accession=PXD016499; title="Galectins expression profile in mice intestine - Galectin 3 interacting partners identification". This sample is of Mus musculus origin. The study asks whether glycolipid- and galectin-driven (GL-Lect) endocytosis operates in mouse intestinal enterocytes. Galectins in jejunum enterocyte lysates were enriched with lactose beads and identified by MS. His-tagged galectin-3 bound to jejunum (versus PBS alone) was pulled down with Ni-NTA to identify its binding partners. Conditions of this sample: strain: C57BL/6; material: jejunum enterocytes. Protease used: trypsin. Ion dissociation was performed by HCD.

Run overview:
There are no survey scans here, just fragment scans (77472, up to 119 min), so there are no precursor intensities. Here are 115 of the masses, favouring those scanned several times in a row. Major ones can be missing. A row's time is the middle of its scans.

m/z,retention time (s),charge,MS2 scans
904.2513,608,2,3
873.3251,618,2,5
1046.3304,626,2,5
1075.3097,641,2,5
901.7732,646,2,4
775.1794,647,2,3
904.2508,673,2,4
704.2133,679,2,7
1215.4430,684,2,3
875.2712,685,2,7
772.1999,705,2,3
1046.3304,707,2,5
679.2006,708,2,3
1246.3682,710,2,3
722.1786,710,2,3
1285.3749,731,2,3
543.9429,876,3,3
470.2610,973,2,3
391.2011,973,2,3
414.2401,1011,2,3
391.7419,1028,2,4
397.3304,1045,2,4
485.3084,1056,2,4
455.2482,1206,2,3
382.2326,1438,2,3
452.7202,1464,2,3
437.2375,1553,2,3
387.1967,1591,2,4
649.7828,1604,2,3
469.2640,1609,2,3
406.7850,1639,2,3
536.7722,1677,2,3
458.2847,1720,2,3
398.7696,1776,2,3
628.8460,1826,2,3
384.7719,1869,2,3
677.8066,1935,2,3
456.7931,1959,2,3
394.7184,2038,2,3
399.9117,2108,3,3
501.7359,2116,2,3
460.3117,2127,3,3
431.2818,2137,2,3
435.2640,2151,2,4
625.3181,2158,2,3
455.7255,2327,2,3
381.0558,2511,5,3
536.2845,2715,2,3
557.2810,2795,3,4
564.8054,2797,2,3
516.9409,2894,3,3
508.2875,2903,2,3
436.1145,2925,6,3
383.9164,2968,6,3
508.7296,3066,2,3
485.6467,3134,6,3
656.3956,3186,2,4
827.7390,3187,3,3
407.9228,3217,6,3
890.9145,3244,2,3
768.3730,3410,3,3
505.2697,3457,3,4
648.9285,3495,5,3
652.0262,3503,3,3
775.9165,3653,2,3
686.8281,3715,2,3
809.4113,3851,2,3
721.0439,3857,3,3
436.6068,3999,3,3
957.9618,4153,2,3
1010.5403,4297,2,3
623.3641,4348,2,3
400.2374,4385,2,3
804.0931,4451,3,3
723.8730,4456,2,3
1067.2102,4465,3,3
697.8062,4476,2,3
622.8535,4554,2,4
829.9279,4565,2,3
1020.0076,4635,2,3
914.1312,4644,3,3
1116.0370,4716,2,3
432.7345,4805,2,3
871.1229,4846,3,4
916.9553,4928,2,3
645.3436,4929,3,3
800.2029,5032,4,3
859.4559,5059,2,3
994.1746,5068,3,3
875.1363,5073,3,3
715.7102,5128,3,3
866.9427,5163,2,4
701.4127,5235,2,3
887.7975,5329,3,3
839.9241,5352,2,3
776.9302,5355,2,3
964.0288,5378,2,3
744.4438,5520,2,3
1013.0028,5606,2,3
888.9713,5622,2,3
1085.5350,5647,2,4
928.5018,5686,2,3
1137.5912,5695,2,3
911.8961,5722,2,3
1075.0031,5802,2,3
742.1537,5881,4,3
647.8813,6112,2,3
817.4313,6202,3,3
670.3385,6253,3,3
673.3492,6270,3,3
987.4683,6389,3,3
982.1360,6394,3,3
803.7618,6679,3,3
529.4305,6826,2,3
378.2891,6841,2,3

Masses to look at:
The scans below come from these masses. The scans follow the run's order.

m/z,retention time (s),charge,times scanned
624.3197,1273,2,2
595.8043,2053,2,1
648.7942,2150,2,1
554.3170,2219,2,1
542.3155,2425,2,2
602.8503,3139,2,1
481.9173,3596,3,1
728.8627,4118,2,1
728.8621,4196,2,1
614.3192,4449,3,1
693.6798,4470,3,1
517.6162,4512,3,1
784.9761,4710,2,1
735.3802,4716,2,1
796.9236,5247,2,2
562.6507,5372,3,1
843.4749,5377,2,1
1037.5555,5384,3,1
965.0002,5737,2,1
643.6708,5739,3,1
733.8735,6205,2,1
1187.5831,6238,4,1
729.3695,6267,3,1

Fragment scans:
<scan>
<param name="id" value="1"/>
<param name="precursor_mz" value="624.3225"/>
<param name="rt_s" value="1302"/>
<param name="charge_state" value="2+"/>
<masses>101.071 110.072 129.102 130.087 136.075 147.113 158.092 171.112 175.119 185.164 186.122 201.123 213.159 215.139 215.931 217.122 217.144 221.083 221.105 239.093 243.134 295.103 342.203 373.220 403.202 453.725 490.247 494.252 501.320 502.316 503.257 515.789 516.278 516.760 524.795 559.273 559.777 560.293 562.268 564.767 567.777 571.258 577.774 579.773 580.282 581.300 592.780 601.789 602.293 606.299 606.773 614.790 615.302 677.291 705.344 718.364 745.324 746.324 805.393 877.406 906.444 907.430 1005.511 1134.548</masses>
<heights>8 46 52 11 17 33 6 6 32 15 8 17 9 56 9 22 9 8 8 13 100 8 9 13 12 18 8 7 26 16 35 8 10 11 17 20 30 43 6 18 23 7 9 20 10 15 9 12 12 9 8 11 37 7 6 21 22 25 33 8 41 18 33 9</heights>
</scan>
Annotation:
- y1 +K, 147.113
- y4 +YRD, 581.300
- y5 +H, 718.364
- y6 +S, 805.393
- y6 2+, 403.202
- y7 +T, 906.444
- y7 2+, 453.725
- y8 +V, 1005.511
- y8 2+, 503.257
- y9 +E, 1134.548
- y9 2+, 567.777
- b2 +IE, 243.134
- b3 +V, 342.203
- y1-H2O, 129.102
- y1-NH3, 130.087
- y8-H2O 2+, 494.252
- y9-NH3 2+, 559.273
- a2, 215.139
- internal VT, 201.123
- Imm-H, 110.072
- Imm-Y, 136.075
Best hit: IEVTSHYRDK, 99%

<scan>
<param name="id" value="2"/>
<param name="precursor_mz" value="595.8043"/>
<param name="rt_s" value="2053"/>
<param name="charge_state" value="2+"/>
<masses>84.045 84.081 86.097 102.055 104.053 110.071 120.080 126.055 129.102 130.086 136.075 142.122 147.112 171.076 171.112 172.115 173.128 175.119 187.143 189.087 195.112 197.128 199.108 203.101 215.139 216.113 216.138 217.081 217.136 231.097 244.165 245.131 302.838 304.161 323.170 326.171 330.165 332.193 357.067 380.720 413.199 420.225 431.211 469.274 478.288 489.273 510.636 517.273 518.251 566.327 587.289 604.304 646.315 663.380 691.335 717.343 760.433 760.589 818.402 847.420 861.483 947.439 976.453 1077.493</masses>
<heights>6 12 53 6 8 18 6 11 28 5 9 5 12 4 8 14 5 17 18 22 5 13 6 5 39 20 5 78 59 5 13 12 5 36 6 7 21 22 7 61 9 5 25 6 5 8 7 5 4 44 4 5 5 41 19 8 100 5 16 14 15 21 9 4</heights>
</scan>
Annotation:
- y1 +R, 175.119
- y4 +INS, 489.273
- y5 +D, 604.304
- y6 +S, 691.335
- y8 +GV, 847.420
- b2 +IT, 215.139
- b2-H2O, 197.128
- b3-H2O, 326.171
- a2, 187.143
- parent-NH3 2+, 587.289
- Imm-E-H2O, 84.045
- Imm-L/I, 86.097
- Imm-E, 102.055
Best hit: ITEGVSDINSR, 99%
Probable second peptide in the scan: SEITPPPPQPK, 2+, precursor 595.83. Ions: y1 147.112, b2 217.081, y2 244.165, b3 330.165, b4 431.211, y4 469.274, y5 566.327, y6 663.380, y7 760.433, y8 861.483

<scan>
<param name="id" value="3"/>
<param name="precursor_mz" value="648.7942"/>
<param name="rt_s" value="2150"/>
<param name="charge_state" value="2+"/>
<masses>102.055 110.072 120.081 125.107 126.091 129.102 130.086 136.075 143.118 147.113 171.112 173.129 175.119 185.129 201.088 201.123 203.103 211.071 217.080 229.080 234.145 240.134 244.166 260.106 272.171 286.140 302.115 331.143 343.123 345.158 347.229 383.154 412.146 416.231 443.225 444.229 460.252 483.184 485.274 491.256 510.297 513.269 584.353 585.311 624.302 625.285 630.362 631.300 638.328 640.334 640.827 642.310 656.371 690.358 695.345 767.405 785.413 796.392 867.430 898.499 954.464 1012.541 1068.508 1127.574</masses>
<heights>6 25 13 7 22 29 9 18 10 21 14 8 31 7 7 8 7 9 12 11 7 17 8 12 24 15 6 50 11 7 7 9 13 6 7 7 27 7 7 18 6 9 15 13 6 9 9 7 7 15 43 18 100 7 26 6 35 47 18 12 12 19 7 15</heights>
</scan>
Annotation:
- y1 +R, 175.119
- y5, 491.256
- y6 +F, 638.328
- y7 +G, 695.345
- y8 +T, 796.392
- y9 +A, 867.430
- y10 +S, 954.464
- y11 +N, 1068.508
- b2 +[Acetyl]-AD, 229.080
- b3 +N, 343.123
- b2-H2O, 211.071
- b4-H2O, 412.146
- b5-H2O, 483.184
- a2, 201.088
- Imm-F, 120.081
Best hit: [Acetyl]-ADNSATGFGTGTR, 80%

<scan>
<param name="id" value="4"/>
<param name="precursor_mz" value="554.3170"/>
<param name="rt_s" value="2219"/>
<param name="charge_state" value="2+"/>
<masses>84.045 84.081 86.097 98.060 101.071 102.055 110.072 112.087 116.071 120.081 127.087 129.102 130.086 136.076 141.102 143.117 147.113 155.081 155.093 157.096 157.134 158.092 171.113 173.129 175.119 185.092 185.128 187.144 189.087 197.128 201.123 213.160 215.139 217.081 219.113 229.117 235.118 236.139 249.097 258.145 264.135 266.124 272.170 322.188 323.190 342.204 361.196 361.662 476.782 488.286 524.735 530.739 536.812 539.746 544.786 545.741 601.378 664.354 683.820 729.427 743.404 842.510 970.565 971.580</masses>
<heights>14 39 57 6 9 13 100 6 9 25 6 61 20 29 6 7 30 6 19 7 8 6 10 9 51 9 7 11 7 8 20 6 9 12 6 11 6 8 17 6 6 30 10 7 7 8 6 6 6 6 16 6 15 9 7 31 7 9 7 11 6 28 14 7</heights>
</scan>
Annotation:
- y1 +R, 175.119
- y4 +LAE, 488.286
- y5 +L, 601.378
- y6 +Q, 729.427
- y7 +L, 842.510
- y8 +Q, 970.565
- b2 +HQ, 266.124
- y1-NH3, 158.092
- y8-H2O 2+, 476.782
- b2-NH3, 249.097
- b3-H2O, 361.196
- Imm-E-H2O, 84.045
- Imm-L/I, 86.097
- Imm-Q, 101.071
- Imm-E, 102.055
- Imm-H, 110.072
- Imm-R-NH3, 112.087
Best hit: HQLQLLAER, 99%

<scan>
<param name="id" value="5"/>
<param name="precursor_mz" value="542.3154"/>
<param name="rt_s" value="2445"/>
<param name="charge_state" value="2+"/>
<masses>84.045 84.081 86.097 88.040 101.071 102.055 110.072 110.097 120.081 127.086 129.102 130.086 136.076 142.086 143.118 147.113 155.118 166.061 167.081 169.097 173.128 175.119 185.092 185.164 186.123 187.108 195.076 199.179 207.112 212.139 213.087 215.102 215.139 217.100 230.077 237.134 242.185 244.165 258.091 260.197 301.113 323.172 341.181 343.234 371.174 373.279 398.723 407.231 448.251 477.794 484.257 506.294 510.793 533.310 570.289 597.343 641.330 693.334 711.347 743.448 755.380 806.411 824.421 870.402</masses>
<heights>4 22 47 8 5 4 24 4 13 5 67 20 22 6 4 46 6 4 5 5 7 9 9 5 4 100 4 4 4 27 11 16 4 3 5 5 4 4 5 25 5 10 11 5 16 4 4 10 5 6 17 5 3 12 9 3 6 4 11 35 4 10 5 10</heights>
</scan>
Annotation: no assignments
Best hit: unassigned

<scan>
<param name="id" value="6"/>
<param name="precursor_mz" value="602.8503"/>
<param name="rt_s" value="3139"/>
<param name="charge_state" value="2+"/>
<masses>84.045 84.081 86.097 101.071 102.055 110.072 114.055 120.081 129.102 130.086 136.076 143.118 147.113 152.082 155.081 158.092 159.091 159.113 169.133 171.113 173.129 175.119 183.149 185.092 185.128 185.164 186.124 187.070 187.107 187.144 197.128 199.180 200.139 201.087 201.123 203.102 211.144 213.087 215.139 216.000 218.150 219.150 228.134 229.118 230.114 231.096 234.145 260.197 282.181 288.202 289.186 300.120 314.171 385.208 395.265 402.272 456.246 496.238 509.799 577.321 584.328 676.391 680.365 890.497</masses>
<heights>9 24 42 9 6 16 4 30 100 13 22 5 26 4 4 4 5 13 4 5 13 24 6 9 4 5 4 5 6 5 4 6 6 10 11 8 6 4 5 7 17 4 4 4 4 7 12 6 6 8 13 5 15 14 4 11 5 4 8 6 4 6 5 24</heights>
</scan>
Annotation:
- y1 +K, 147.113
- y2 +S, 234.145
- y4 +FD, 496.238
- y6 +AL, 680.365
- y8 +PL, 890.497
- y9 2+ +K, 509.799
- b2 +SV, 187.107
- y1-H2O, 129.102
- y1-NH3, 130.086
- a2, 159.113
- internal PLA, 282.181
- internal PLAL, 395.265
- Imm-K-NH3, 84.081
- Imm-L/I, 86.097
- Imm-F, 120.081
Best hit: SVKPLALFDSK, 99%

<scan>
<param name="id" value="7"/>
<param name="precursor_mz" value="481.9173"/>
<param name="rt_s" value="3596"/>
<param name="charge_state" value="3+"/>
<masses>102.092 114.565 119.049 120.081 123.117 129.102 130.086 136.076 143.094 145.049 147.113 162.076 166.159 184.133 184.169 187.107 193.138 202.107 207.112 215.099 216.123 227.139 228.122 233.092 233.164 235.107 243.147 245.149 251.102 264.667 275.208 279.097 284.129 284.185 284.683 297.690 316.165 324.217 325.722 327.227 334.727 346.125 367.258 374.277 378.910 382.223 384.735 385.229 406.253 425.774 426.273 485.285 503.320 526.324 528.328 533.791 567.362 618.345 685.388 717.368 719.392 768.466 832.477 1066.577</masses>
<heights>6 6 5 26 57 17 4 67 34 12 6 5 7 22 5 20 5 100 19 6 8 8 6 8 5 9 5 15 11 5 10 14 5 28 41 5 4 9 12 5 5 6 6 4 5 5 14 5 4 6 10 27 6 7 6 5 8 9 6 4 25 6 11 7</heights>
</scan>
Annotation:
- y1 +K, 147.113
- y2 +K, 275.208
- y3 +V, 374.277
- y4 +E, 503.320
- y5 +D, 618.345
- y6 +T, 719.392
- y7 +I, 832.477
- y9 +SF, 1066.577
- y9 2+, 533.791
- b2 +YD, 279.097
- y1-H2O, 129.102
- y1-NH3, 130.086
- a2, 251.102
- internal TDE, 346.125
- Imm-F, 120.081
- Imm-Y, 136.076
Best hit: YDVSFITDEVKK, 99%

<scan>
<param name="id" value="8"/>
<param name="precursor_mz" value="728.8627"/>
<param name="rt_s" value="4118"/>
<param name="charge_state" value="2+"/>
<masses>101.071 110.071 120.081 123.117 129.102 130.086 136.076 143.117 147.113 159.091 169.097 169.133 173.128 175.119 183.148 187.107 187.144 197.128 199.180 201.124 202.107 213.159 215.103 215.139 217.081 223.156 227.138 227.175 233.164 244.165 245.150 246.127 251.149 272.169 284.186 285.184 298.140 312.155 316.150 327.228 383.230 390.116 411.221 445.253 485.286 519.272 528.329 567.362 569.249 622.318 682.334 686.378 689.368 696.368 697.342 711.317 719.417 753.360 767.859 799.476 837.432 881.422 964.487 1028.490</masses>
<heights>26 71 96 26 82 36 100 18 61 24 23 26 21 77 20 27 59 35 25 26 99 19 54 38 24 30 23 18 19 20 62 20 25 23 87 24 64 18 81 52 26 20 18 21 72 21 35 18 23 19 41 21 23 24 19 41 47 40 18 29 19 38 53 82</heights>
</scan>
Annotation:
- y1 +K, 147.113
- y5, 622.318
- y6 +M, 753.360
- y7 +Q, 881.422
- y8 +F, 1028.490
- b2 +VD, 215.103
- b3 +T, 316.150
- y1-H2O, 129.102
- y1-NH3, 130.086
- y6-CH4SO, 689.368
- y8-CH4SO, 964.487
- b3-H2O, 298.140
- b4-H2O, 411.221
- a2, 187.107
- Imm-Q, 101.071
- Imm-F, 120.081
Best hit: VDTIFQMM[Oxidation]NTLK, 90% or VDTIFQM[Oxidation]MNTLK, 5%
The fragments leave the site open.

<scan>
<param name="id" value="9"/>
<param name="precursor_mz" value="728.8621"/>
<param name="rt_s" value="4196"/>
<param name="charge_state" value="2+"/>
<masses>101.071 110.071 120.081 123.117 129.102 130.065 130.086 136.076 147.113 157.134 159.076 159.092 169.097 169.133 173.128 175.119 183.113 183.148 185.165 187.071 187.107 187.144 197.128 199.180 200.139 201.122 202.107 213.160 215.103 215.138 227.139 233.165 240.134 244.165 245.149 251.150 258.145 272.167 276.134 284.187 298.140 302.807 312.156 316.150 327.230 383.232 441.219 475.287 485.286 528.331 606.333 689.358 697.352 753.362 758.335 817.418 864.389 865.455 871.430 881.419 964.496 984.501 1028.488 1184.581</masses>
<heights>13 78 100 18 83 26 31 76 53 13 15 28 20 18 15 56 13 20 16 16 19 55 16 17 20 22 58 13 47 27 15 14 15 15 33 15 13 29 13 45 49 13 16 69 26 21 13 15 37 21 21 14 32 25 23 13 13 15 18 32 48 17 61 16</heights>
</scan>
Same precursor as scan 8. A modification may sit on another residue here, which would move the fragments between the two sites. Shared peaks include that scan's b2, b3, y1, y6, y7 and y8.
Annotation:
- y1 +K, 147.113
- y4 +NTL, 475.287
- y5 +M, 606.333
- y6 +M[Oxidation], 753.362
- y7 +Q, 881.419
- y7 2+, 441.219
- y8 +F, 1028.488
- b2 +VD, 215.103
- b3 +T, 316.150
- y1-H2O, 129.102
- y1-NH3, 130.086
- y7-CH4SO, 817.418
- y7-NH3, 864.389
- y8-CH4SO, 964.496
- b3-H2O, 298.140
- a2, 187.107
- Imm-Q, 101.071
- Imm-F, 120.081
Best hit: VDTIFQM[Oxidation]MNTLK, 85% or VDTIFQMM[Oxidation]NTLK, 15%
The fragments leave the site open.

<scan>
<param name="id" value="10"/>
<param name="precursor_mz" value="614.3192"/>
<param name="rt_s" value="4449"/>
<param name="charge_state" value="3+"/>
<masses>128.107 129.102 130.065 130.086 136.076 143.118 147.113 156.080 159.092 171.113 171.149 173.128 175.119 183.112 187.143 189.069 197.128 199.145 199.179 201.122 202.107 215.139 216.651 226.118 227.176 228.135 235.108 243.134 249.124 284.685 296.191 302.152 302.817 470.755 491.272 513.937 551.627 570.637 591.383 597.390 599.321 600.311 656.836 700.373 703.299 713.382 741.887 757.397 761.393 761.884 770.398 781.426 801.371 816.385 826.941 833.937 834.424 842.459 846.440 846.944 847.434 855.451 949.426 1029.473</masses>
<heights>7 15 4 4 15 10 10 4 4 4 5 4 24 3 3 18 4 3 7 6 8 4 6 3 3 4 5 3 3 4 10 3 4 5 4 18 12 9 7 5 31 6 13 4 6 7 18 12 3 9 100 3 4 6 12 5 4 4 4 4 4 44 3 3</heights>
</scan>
Annotation:
- y1 +R, 175.119
- y4 2+ +IFR, 296.191
- y7 2+ +FSD, 470.755
- y9 2+ +KE, 599.321
- y10 2+ +D, 656.836
- y11 2+ +L, 713.382
- y12 2+ +G, 741.887
- y13 2+ +G, 770.398
- y13 3+, 513.937
- y14 2+ +I, 826.941
- y14 3+, 551.627
- y15 2+ +G, 855.451
- y15 3+, 570.637
- b2 +MG, 189.069
- b3 +I, 302.152
- y13-H2O 2+, 761.393
- y13-NH3 2+, 761.884
- y15-H2O 2+, 846.440
- y15-NH3 2+, 846.944
- internal GI-CO, 143.118
- internal GI, 171.113
- internal GIG, 228.135
- internal FS, 235.108
Best hit: MGIGGLDKEFSDIFRR, 99%

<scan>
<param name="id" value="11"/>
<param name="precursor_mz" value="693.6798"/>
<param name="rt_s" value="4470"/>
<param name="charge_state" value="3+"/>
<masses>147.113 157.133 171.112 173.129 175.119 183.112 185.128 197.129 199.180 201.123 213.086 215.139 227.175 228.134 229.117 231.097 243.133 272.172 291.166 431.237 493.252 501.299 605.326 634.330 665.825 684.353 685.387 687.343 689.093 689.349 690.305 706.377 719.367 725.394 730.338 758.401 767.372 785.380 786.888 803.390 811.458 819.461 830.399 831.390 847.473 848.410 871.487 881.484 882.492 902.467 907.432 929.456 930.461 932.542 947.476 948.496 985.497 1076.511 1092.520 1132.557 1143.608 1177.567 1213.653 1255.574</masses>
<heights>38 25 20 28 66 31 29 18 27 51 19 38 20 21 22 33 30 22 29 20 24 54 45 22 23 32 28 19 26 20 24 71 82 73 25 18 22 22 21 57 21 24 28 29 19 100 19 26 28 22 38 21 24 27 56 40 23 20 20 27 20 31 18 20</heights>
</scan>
Annotation: no assignments
Best hit: unknown

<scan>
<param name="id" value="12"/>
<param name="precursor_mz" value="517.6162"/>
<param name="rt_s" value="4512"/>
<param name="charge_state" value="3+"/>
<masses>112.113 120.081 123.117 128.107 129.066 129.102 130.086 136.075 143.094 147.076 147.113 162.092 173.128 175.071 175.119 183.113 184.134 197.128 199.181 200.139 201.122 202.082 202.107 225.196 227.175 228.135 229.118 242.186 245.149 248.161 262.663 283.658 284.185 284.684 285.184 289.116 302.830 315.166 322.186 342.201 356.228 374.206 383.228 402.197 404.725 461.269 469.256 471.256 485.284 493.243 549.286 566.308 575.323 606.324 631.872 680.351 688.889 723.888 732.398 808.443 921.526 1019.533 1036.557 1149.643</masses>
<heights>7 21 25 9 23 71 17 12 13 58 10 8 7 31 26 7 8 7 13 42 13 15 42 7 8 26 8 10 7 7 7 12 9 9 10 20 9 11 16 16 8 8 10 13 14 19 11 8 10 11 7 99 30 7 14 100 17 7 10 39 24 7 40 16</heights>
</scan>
Annotation:
- y1 +R, 175.119
- y2 +F, 322.186
- y3 +F, 469.256
- y4 +P, 566.308
- y4 2+, 283.658
- y5 +N, 680.351
- y6 +K, 808.443
- y6 2+, 404.725
- y7 +L, 921.526
- y7 2+, 461.269
- y8 +D, 1036.557
- y9 +L, 1149.643
- y9 2+, 575.323
- y10 2+ +L, 631.872
- y11 2+ +N, 688.889
- y12 2+ +S, 732.398
- b2 +SS, 175.071
- b3 +N, 289.116
- b4 +L, 402.197
- y4-NH3, 549.286
- y8-NH3, 1019.533
- y12-NH3 2+, 723.888
- b11-H2O 2+, 606.324
- a2, 147.076
- a4, 374.206
- internal LL-CO, 199.181
- internal NL-CO, 200.139
- internal LD-CO, 201.122
- internal SN, 202.082
- internal LL, 227.175
- internal NL, 228.135
- internal LD, 229.118
- internal LK, 242.186
- internal SNL, 315.166
- internal LLD, 342.201
- internal LKN, 356.228
- internal DLKN, 471.256
- Imm-F, 120.081
Best hit: SSNLLDLKNPFFR, 99%

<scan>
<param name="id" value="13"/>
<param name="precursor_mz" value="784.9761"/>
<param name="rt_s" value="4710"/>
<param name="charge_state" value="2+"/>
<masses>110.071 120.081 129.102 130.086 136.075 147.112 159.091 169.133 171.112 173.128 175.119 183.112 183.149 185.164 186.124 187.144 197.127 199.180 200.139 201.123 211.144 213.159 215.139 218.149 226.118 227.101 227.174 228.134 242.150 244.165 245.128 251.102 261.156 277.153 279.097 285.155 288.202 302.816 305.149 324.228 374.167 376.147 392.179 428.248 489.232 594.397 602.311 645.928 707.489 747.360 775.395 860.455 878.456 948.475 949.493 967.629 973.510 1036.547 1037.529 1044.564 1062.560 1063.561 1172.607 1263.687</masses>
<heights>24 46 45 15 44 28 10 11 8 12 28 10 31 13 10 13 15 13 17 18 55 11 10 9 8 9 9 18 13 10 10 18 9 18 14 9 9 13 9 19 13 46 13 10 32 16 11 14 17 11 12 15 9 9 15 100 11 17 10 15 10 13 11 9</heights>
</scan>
Annotation:
- y1 +K, 147.112
- y2 +N, 261.156
- y9, 967.629
- y12 2+ +PLI, 645.928
- b2 +DY, 279.097
- b3 +P, 376.147
- b4 +L, 489.232
- b5 +I, 602.311
- y1-H2O, 129.102
- y1-NH3, 130.086
- a2, 251.102
- internal PLI, 324.228
- internal PVGKLV, 594.397
- Imm-Y, 136.075
Best hit: DYPLIPVGKLVLNK, 90%

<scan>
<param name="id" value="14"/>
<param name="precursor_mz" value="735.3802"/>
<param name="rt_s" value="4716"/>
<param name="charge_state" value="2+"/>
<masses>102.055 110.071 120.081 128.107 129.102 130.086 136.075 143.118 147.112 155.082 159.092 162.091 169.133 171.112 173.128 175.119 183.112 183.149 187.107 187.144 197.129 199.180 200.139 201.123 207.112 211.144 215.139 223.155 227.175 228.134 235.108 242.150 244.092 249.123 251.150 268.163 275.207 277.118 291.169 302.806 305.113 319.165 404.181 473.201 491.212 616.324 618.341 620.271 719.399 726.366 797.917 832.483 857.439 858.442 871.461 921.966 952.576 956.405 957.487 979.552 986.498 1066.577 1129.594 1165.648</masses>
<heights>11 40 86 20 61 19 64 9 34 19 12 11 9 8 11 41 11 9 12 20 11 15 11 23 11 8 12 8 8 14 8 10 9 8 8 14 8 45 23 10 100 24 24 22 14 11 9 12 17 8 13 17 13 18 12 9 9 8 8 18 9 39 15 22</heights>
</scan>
Relative to scan 7, this peptide measures about 26.02 Da heavier. Recurring here: that scan's y1, y2, y5, y6, y7 and y9. Shifted by that mass: that scan's b2 to 305.113.
Annotation:
- y1 +K, 147.112
- y2 +K, 275.207
- y5 +DEV, 618.341
- y6 +T, 719.399
- y7 +I, 832.483
- y8 +F, 979.552
- y9 +S, 1066.577
- y10 +V, 1165.648
- b2 +[Delta:H(2)C(2)]-YD, 305.113
- b3 +V, 404.181
- b4 +S, 491.212
- y1-H2O, 129.102
- y1-NH3, 130.086
- b4-H2O, 473.201
- b5-H2O, 620.271
- a1, 162.091
- a2, 277.118
- parent-H2O 2+, 726.366
- internal VS, 187.107
- internal IT-CO, 187.144
- internal IT-H2O, 197.129
- internal SF-CO, 207.112
- internal IT, 215.139
- internal SF, 235.108
- Imm-E, 102.055
- Imm-F, 120.081
- Imm-Y, 136.075
Best hit: [Delta:H(2)C(2)]-YDVSFITDEVKK, 85%

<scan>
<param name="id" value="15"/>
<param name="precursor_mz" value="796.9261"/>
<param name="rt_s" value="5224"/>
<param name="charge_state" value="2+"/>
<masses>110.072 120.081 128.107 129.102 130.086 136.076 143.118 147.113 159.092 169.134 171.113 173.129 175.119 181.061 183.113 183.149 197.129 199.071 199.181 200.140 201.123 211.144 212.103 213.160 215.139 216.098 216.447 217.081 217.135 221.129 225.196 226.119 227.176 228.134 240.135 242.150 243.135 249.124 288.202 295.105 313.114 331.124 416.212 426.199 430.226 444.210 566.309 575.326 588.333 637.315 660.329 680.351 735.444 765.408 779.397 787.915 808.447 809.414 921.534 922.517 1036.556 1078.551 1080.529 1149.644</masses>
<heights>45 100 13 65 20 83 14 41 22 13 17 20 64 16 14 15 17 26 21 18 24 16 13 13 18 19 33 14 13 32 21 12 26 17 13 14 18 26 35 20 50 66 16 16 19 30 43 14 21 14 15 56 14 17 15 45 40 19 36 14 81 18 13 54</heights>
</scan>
Relative to scan 12, the neutral mass is about 42.01 Da heavier. Shared peaks include that scan's y1, y4, y5, y6, y7, y8, y9 and y9 2+. Shifted by that mass: that scan's b2 to 217.081, b3 to 331.124, b4 to 444.210.
Annotation:
- y1 +R, 175.119
- y4 +PFF, 566.309
- y5 +N, 680.351
- y6 +K, 808.447
- y7 +L, 921.534
- y8 +D, 1036.556
- y9 +L, 1149.644
- y9 2+, 575.326
- b2 +[Acetyl]-SS, 217.081
- b3 +N, 331.124
- b4 +L, 444.210
- b2-H2O, 199.071
- b3-H2O, 313.114
- b4-H2O, 426.199
- a4, 416.212
- parent-H2O 2+, 787.915
- internal LL-CO, 199.181
- internal NL-CO, 200.140
- internal NP, 212.103
- internal LL, 227.176
- internal NL, 228.134
- Imm-F, 120.081
Best hit: [Acetyl]-SSNLLDLKNPFFR, 80%

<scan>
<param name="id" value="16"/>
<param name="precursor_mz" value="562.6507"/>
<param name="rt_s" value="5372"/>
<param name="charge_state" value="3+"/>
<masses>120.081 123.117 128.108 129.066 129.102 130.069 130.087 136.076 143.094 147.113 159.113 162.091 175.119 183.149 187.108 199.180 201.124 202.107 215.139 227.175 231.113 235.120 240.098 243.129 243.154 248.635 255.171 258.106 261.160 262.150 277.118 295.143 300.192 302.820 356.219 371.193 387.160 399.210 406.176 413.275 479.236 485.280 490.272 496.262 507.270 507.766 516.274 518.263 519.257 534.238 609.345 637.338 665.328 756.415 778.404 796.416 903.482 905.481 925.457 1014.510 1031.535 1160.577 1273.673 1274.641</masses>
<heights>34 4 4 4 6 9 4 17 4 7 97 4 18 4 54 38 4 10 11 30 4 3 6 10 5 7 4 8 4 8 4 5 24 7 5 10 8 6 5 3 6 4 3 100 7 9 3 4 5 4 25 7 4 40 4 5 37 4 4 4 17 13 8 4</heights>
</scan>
Annotation:
- y1 +R, 175.119
- y2 +S, 262.150
- y3 +H, 399.210
- y4 +P, 496.262
- y4 2+, 248.635
- y5 +L, 609.345
- y6 +F, 756.415
- y7 +F, 903.482
- y8 +Q, 1031.535
- y8 2+, 516.274
- y9 +E, 1160.577
- y10 +L, 1273.673
- y10 2+, 637.338
- b2 +SV, 187.108
- b3 +L, 300.192
- b4 +L, 413.275
- y4-NH3, 479.236
- y8-NH3, 1014.510
- y8-H2O 2+, 507.270
- y8-NH3 2+, 507.766
- a2, 159.113
- internal LL-CO, 199.180
- internal LL, 227.175
- internal PH, 235.120
- internal EQ-H2O, 240.098
- internal EQ, 258.106
- internal FL, 261.160
- internal FF, 295.143
- internal LLE, 356.219
- internal LEQ, 371.193
- internal LEQF, 518.263
- Imm-F, 120.081
Best hit: SVLLLEQFFLPHSR, 99%

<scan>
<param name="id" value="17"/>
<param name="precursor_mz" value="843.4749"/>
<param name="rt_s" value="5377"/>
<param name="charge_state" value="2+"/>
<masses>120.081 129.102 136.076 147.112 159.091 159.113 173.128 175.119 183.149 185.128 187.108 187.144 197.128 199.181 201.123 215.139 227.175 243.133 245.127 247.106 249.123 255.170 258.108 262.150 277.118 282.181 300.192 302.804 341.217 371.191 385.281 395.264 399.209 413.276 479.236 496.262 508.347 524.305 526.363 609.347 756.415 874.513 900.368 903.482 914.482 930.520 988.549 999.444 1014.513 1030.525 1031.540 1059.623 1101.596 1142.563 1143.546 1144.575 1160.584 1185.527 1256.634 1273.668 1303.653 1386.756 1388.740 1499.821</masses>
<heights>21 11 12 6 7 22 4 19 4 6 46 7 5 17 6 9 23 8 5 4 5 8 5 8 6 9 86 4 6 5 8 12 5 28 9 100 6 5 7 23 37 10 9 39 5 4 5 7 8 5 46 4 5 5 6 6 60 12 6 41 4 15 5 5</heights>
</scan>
The same neutral mass as scan 16, at another charge and at about the same time. Recurring here: scan 16's y3, y4, y5, y6, y7, y8, y9 and y10.
Annotation:
- y1 +R, 175.119
- y2 +S, 262.150
- y3 +H, 399.209
- y4 +P, 496.262
- y5 +L, 609.347
- y6 +F, 756.415
- y7 +F, 903.482
- y8 +Q, 1031.540
- y9 +E, 1160.584
- y10 +L, 1273.668
- y11 +L, 1386.756
- b2 +SV, 187.108
- b3 +L, 300.192
- b4 +L, 413.276
- b5 +L, 526.363
- b8 +EQF, 930.520
- y2-NH3, 245.127
- y4-NH3, 479.236
- y8-NH3, 1014.513
- y9-H2O, 1142.563
- y10-NH3, 1256.634
- b3-H2O, 282.181
- b4-H2O, 395.264
- b5-H2O, 508.347
- a2, 159.113
- a4, 385.281
- internal LL-CO, 199.181
- internal LE-CO, 215.139
- internal LL, 227.175
- internal LE, 243.133
- internal EQ, 258.108
- internal LEQ, 371.191
- Imm-F, 120.081
Best hit: SVLLLEQFFLPHSR, 99%

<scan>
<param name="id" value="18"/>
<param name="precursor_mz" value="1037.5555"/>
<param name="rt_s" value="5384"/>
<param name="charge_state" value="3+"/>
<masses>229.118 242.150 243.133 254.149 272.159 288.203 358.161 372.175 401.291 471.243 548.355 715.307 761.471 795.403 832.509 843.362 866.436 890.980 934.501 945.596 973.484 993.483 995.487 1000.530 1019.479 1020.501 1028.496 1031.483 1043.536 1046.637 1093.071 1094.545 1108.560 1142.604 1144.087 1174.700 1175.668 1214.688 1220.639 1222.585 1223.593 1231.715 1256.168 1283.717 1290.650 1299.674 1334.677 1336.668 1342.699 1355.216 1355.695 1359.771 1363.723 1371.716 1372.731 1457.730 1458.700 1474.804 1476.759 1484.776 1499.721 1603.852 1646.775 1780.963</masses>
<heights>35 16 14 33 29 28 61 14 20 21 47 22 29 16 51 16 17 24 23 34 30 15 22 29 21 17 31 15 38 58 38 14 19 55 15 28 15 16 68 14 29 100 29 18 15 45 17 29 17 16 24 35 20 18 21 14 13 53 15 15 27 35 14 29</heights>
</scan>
Annotation:
- y11, 1371.716
- y15, 1780.963
- y15 2+, 890.980
- y16 2+ +S, 934.501
- y18 2+ +SM, 1043.536
- y19 2+ +V, 1093.071
- y20 2+ +V, 1142.604
- y22 2+ +GV, 1220.639
- y23 2+ +A, 1256.168
- y24 2+ +S, 1299.674
- y25 2+ +Q, 1363.723
- b3 +ISA, 272.159
- y25-NH3 2+, 1355.216
- b3-H2O, 254.149
- y11 iso1, 1372.731
Best hit: ISALQSAGVVVSMSPAQLGTTIYKEFEKR, 90%

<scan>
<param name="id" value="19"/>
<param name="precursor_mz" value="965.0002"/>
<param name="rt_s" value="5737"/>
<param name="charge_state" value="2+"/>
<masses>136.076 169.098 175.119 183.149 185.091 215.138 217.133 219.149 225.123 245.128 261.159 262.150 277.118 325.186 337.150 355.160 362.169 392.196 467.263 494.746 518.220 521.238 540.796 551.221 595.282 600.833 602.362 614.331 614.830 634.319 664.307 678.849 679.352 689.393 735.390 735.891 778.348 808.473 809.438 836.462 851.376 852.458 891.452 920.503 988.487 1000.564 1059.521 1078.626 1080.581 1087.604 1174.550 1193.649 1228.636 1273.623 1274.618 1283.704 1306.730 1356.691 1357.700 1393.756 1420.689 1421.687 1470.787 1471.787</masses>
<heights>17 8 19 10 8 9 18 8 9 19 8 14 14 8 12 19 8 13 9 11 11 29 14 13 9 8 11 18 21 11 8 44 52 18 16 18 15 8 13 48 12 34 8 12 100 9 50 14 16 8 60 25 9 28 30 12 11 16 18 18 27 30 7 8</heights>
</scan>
Annotation:
- y1 +R, 175.119
- y6, 602.362
- y7 +S, 689.393
- y8 +Y, 852.458
- y10 +IL, 1078.626
- y11 +D, 1193.649
- y12 +L, 1306.730
- y13 +S, 1393.756
- b2 +[Acetyl]-AA, 185.091
- b8, 851.376
- b4-H2O, 355.160
- b5-H2O, 518.220
- b10-H2O, 1059.521
- Imm-Y, 136.076
Best hit: [Acetyl]-AASTYSLDILYSGSGILR, 85%

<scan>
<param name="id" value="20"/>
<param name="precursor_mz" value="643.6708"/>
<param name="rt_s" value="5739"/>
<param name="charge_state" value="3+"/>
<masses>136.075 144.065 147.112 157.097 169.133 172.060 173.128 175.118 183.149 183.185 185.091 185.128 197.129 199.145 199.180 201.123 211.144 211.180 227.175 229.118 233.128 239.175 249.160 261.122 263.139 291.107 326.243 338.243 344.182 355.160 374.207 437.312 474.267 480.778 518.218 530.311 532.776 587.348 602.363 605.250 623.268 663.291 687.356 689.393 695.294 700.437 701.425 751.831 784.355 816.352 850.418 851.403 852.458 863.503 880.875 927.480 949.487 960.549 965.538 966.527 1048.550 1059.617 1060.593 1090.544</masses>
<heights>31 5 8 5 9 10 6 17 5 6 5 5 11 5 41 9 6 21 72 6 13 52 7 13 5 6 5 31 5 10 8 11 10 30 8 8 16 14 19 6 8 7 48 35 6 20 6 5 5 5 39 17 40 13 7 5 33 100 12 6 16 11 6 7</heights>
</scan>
Annotation:
- y1 +R, 175.118
- y6, 602.363
- y7 +S, 689.393
- y8 +Y, 852.458
- y9 +L, 965.538
- b2 +[Acetyl]-AA, 185.091
- b6, 623.268
- y9-H2O 2+, 474.267
- b4-H2O, 355.160
- b5-H2O, 518.218
- b6-H2O, 605.250
- a2, 157.097
- Imm-Y, 136.075
Best hit: [Acetyl]-AASTYSLDILYSGSGILR, 35%

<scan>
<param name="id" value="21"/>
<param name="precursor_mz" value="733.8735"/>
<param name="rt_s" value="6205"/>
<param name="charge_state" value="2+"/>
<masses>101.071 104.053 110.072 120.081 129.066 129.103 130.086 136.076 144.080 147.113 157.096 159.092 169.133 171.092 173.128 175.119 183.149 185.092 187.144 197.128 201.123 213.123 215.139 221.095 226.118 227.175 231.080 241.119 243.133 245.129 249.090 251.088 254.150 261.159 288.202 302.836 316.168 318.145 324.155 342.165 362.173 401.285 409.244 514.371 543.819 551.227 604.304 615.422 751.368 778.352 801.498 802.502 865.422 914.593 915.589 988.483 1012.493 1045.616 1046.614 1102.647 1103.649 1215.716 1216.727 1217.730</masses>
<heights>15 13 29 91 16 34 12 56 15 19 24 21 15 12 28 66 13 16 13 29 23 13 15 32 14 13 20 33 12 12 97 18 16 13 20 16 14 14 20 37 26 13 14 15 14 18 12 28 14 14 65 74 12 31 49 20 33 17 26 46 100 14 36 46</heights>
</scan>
Annotation:
- y1 +K, 147.113
- y7, 865.422
- y8 +F, 1012.493
- b2 +[Delta:H(2)C(2)]-VD, 241.119
- b3 +T, 342.165
- y1-H2O, 129.103
- y1-NH3, 130.086
- b3-H2O, 324.155
- a2, 213.123
- Imm-Q, 101.071
- Imm-M, 104.053
- Imm-F, 120.081
Best hit: [Delta:H(2)C(2)]-VDTIFQMMNTLK, 35%

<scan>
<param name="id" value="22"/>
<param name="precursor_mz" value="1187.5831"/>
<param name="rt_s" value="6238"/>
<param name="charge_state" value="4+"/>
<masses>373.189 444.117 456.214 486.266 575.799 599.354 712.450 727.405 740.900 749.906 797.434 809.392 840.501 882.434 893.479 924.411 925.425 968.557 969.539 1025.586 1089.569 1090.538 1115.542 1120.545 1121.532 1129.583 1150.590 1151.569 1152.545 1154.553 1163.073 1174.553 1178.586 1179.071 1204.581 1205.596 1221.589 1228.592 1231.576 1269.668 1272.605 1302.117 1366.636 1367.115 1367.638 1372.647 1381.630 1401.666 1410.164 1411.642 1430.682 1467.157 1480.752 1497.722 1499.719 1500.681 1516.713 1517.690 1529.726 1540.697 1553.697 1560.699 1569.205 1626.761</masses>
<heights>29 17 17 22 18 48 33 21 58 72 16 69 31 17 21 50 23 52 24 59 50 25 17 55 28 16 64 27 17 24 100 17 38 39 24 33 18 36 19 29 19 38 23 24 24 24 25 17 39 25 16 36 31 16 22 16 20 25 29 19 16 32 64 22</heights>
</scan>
Annotation: no assignments
Best hit: no confident match

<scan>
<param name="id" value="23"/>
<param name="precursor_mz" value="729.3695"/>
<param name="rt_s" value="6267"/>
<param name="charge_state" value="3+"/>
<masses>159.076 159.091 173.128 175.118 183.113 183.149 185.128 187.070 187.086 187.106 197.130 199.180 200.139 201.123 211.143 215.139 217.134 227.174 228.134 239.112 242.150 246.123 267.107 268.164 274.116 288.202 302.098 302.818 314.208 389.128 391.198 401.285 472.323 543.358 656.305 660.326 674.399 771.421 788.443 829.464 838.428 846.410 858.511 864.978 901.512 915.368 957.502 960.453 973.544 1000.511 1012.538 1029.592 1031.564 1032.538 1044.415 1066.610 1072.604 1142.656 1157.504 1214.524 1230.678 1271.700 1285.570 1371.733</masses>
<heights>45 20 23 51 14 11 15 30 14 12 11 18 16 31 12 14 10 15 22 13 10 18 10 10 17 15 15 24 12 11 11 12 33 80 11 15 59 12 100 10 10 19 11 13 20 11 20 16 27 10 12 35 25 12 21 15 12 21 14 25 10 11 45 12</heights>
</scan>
Annotation:
- y1 +R, 175.118
- y2 +L, 288.202
- y3 +L, 401.285
- y4 +A, 472.323
- y5 +A, 543.358
- y6 +M, 674.399
- y7 +N, 788.443
- y8 +L, 901.512
- y10 +GA, 1029.592
- y11 +L, 1142.656
- y12 +E, 1271.700
- y18 2+, 1000.511
- b2 +DA, 187.070
- b3 +D, 302.098
- b4 +S, 389.128
- b8, 915.368
- b9 +E, 1044.415
- b10 +L, 1157.504
- b11 +G, 1214.524
- b12 +A, 1285.570
- y7-NH3, 771.421
- y10-NH3, 1012.538
- a2, 159.076
- internal SL-CO, 173.128
- internal SL-H2O, 183.113
- internal AL, 185.128
- internal LL-CO, 199.180
- internal LN-CO, 200.139
- internal SL, 201.123
- internal LL, 227.174
- internal LN, 228.134
- internal EH-CO, 239.112
- internal LGA, 242.150
- internal EH, 267.107
Best hit: DADSLFEHELGALNMAALLR, 99%

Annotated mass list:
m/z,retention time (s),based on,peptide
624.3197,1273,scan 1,IEVTSHYRDK
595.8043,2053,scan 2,ITEGVSDINSR
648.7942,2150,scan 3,[Acetyl]-ADNSATGFGTGTR (uncertain)
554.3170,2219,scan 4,HQLQLLAER
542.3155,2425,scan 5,not assigned
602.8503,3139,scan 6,SVKPLALFDSK
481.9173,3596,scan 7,YDVSFITDEVKK
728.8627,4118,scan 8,VDTIFQMM[Oxidation]NTLK (site uncertain)
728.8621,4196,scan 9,VDTIFQM[Oxidation]MNTLK (site uncertain)
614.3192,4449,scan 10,MGIGGLDKEFSDIFRR
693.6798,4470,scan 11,not assigned
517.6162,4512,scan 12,SSNLLDLKNPFFR
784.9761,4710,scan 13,DYPLIPVGKLVLNK
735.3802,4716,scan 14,[Delta:H(2)C(2)]-YDVSFITDEVKK
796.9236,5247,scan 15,[Acetyl]-SSNLLDLKNPFFR (uncertain)
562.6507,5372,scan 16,SVLLLEQFFLPHSR
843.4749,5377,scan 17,SVLLLEQFFLPHSR
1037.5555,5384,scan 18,ISALQSAGVVVSMSPAQLGTTIYKEFEKR
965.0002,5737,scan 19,[Acetyl]-AASTYSLDILYSGSGILR
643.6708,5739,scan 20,[Acetyl]-AASTYSLDILYSGSGILR (only a guess)
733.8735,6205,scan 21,[Delta:H(2)C(2)]-VDTIFQMMNTLK (only a guess)
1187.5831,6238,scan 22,not assigned
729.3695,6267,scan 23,DADSLFEHELGALNMAALLR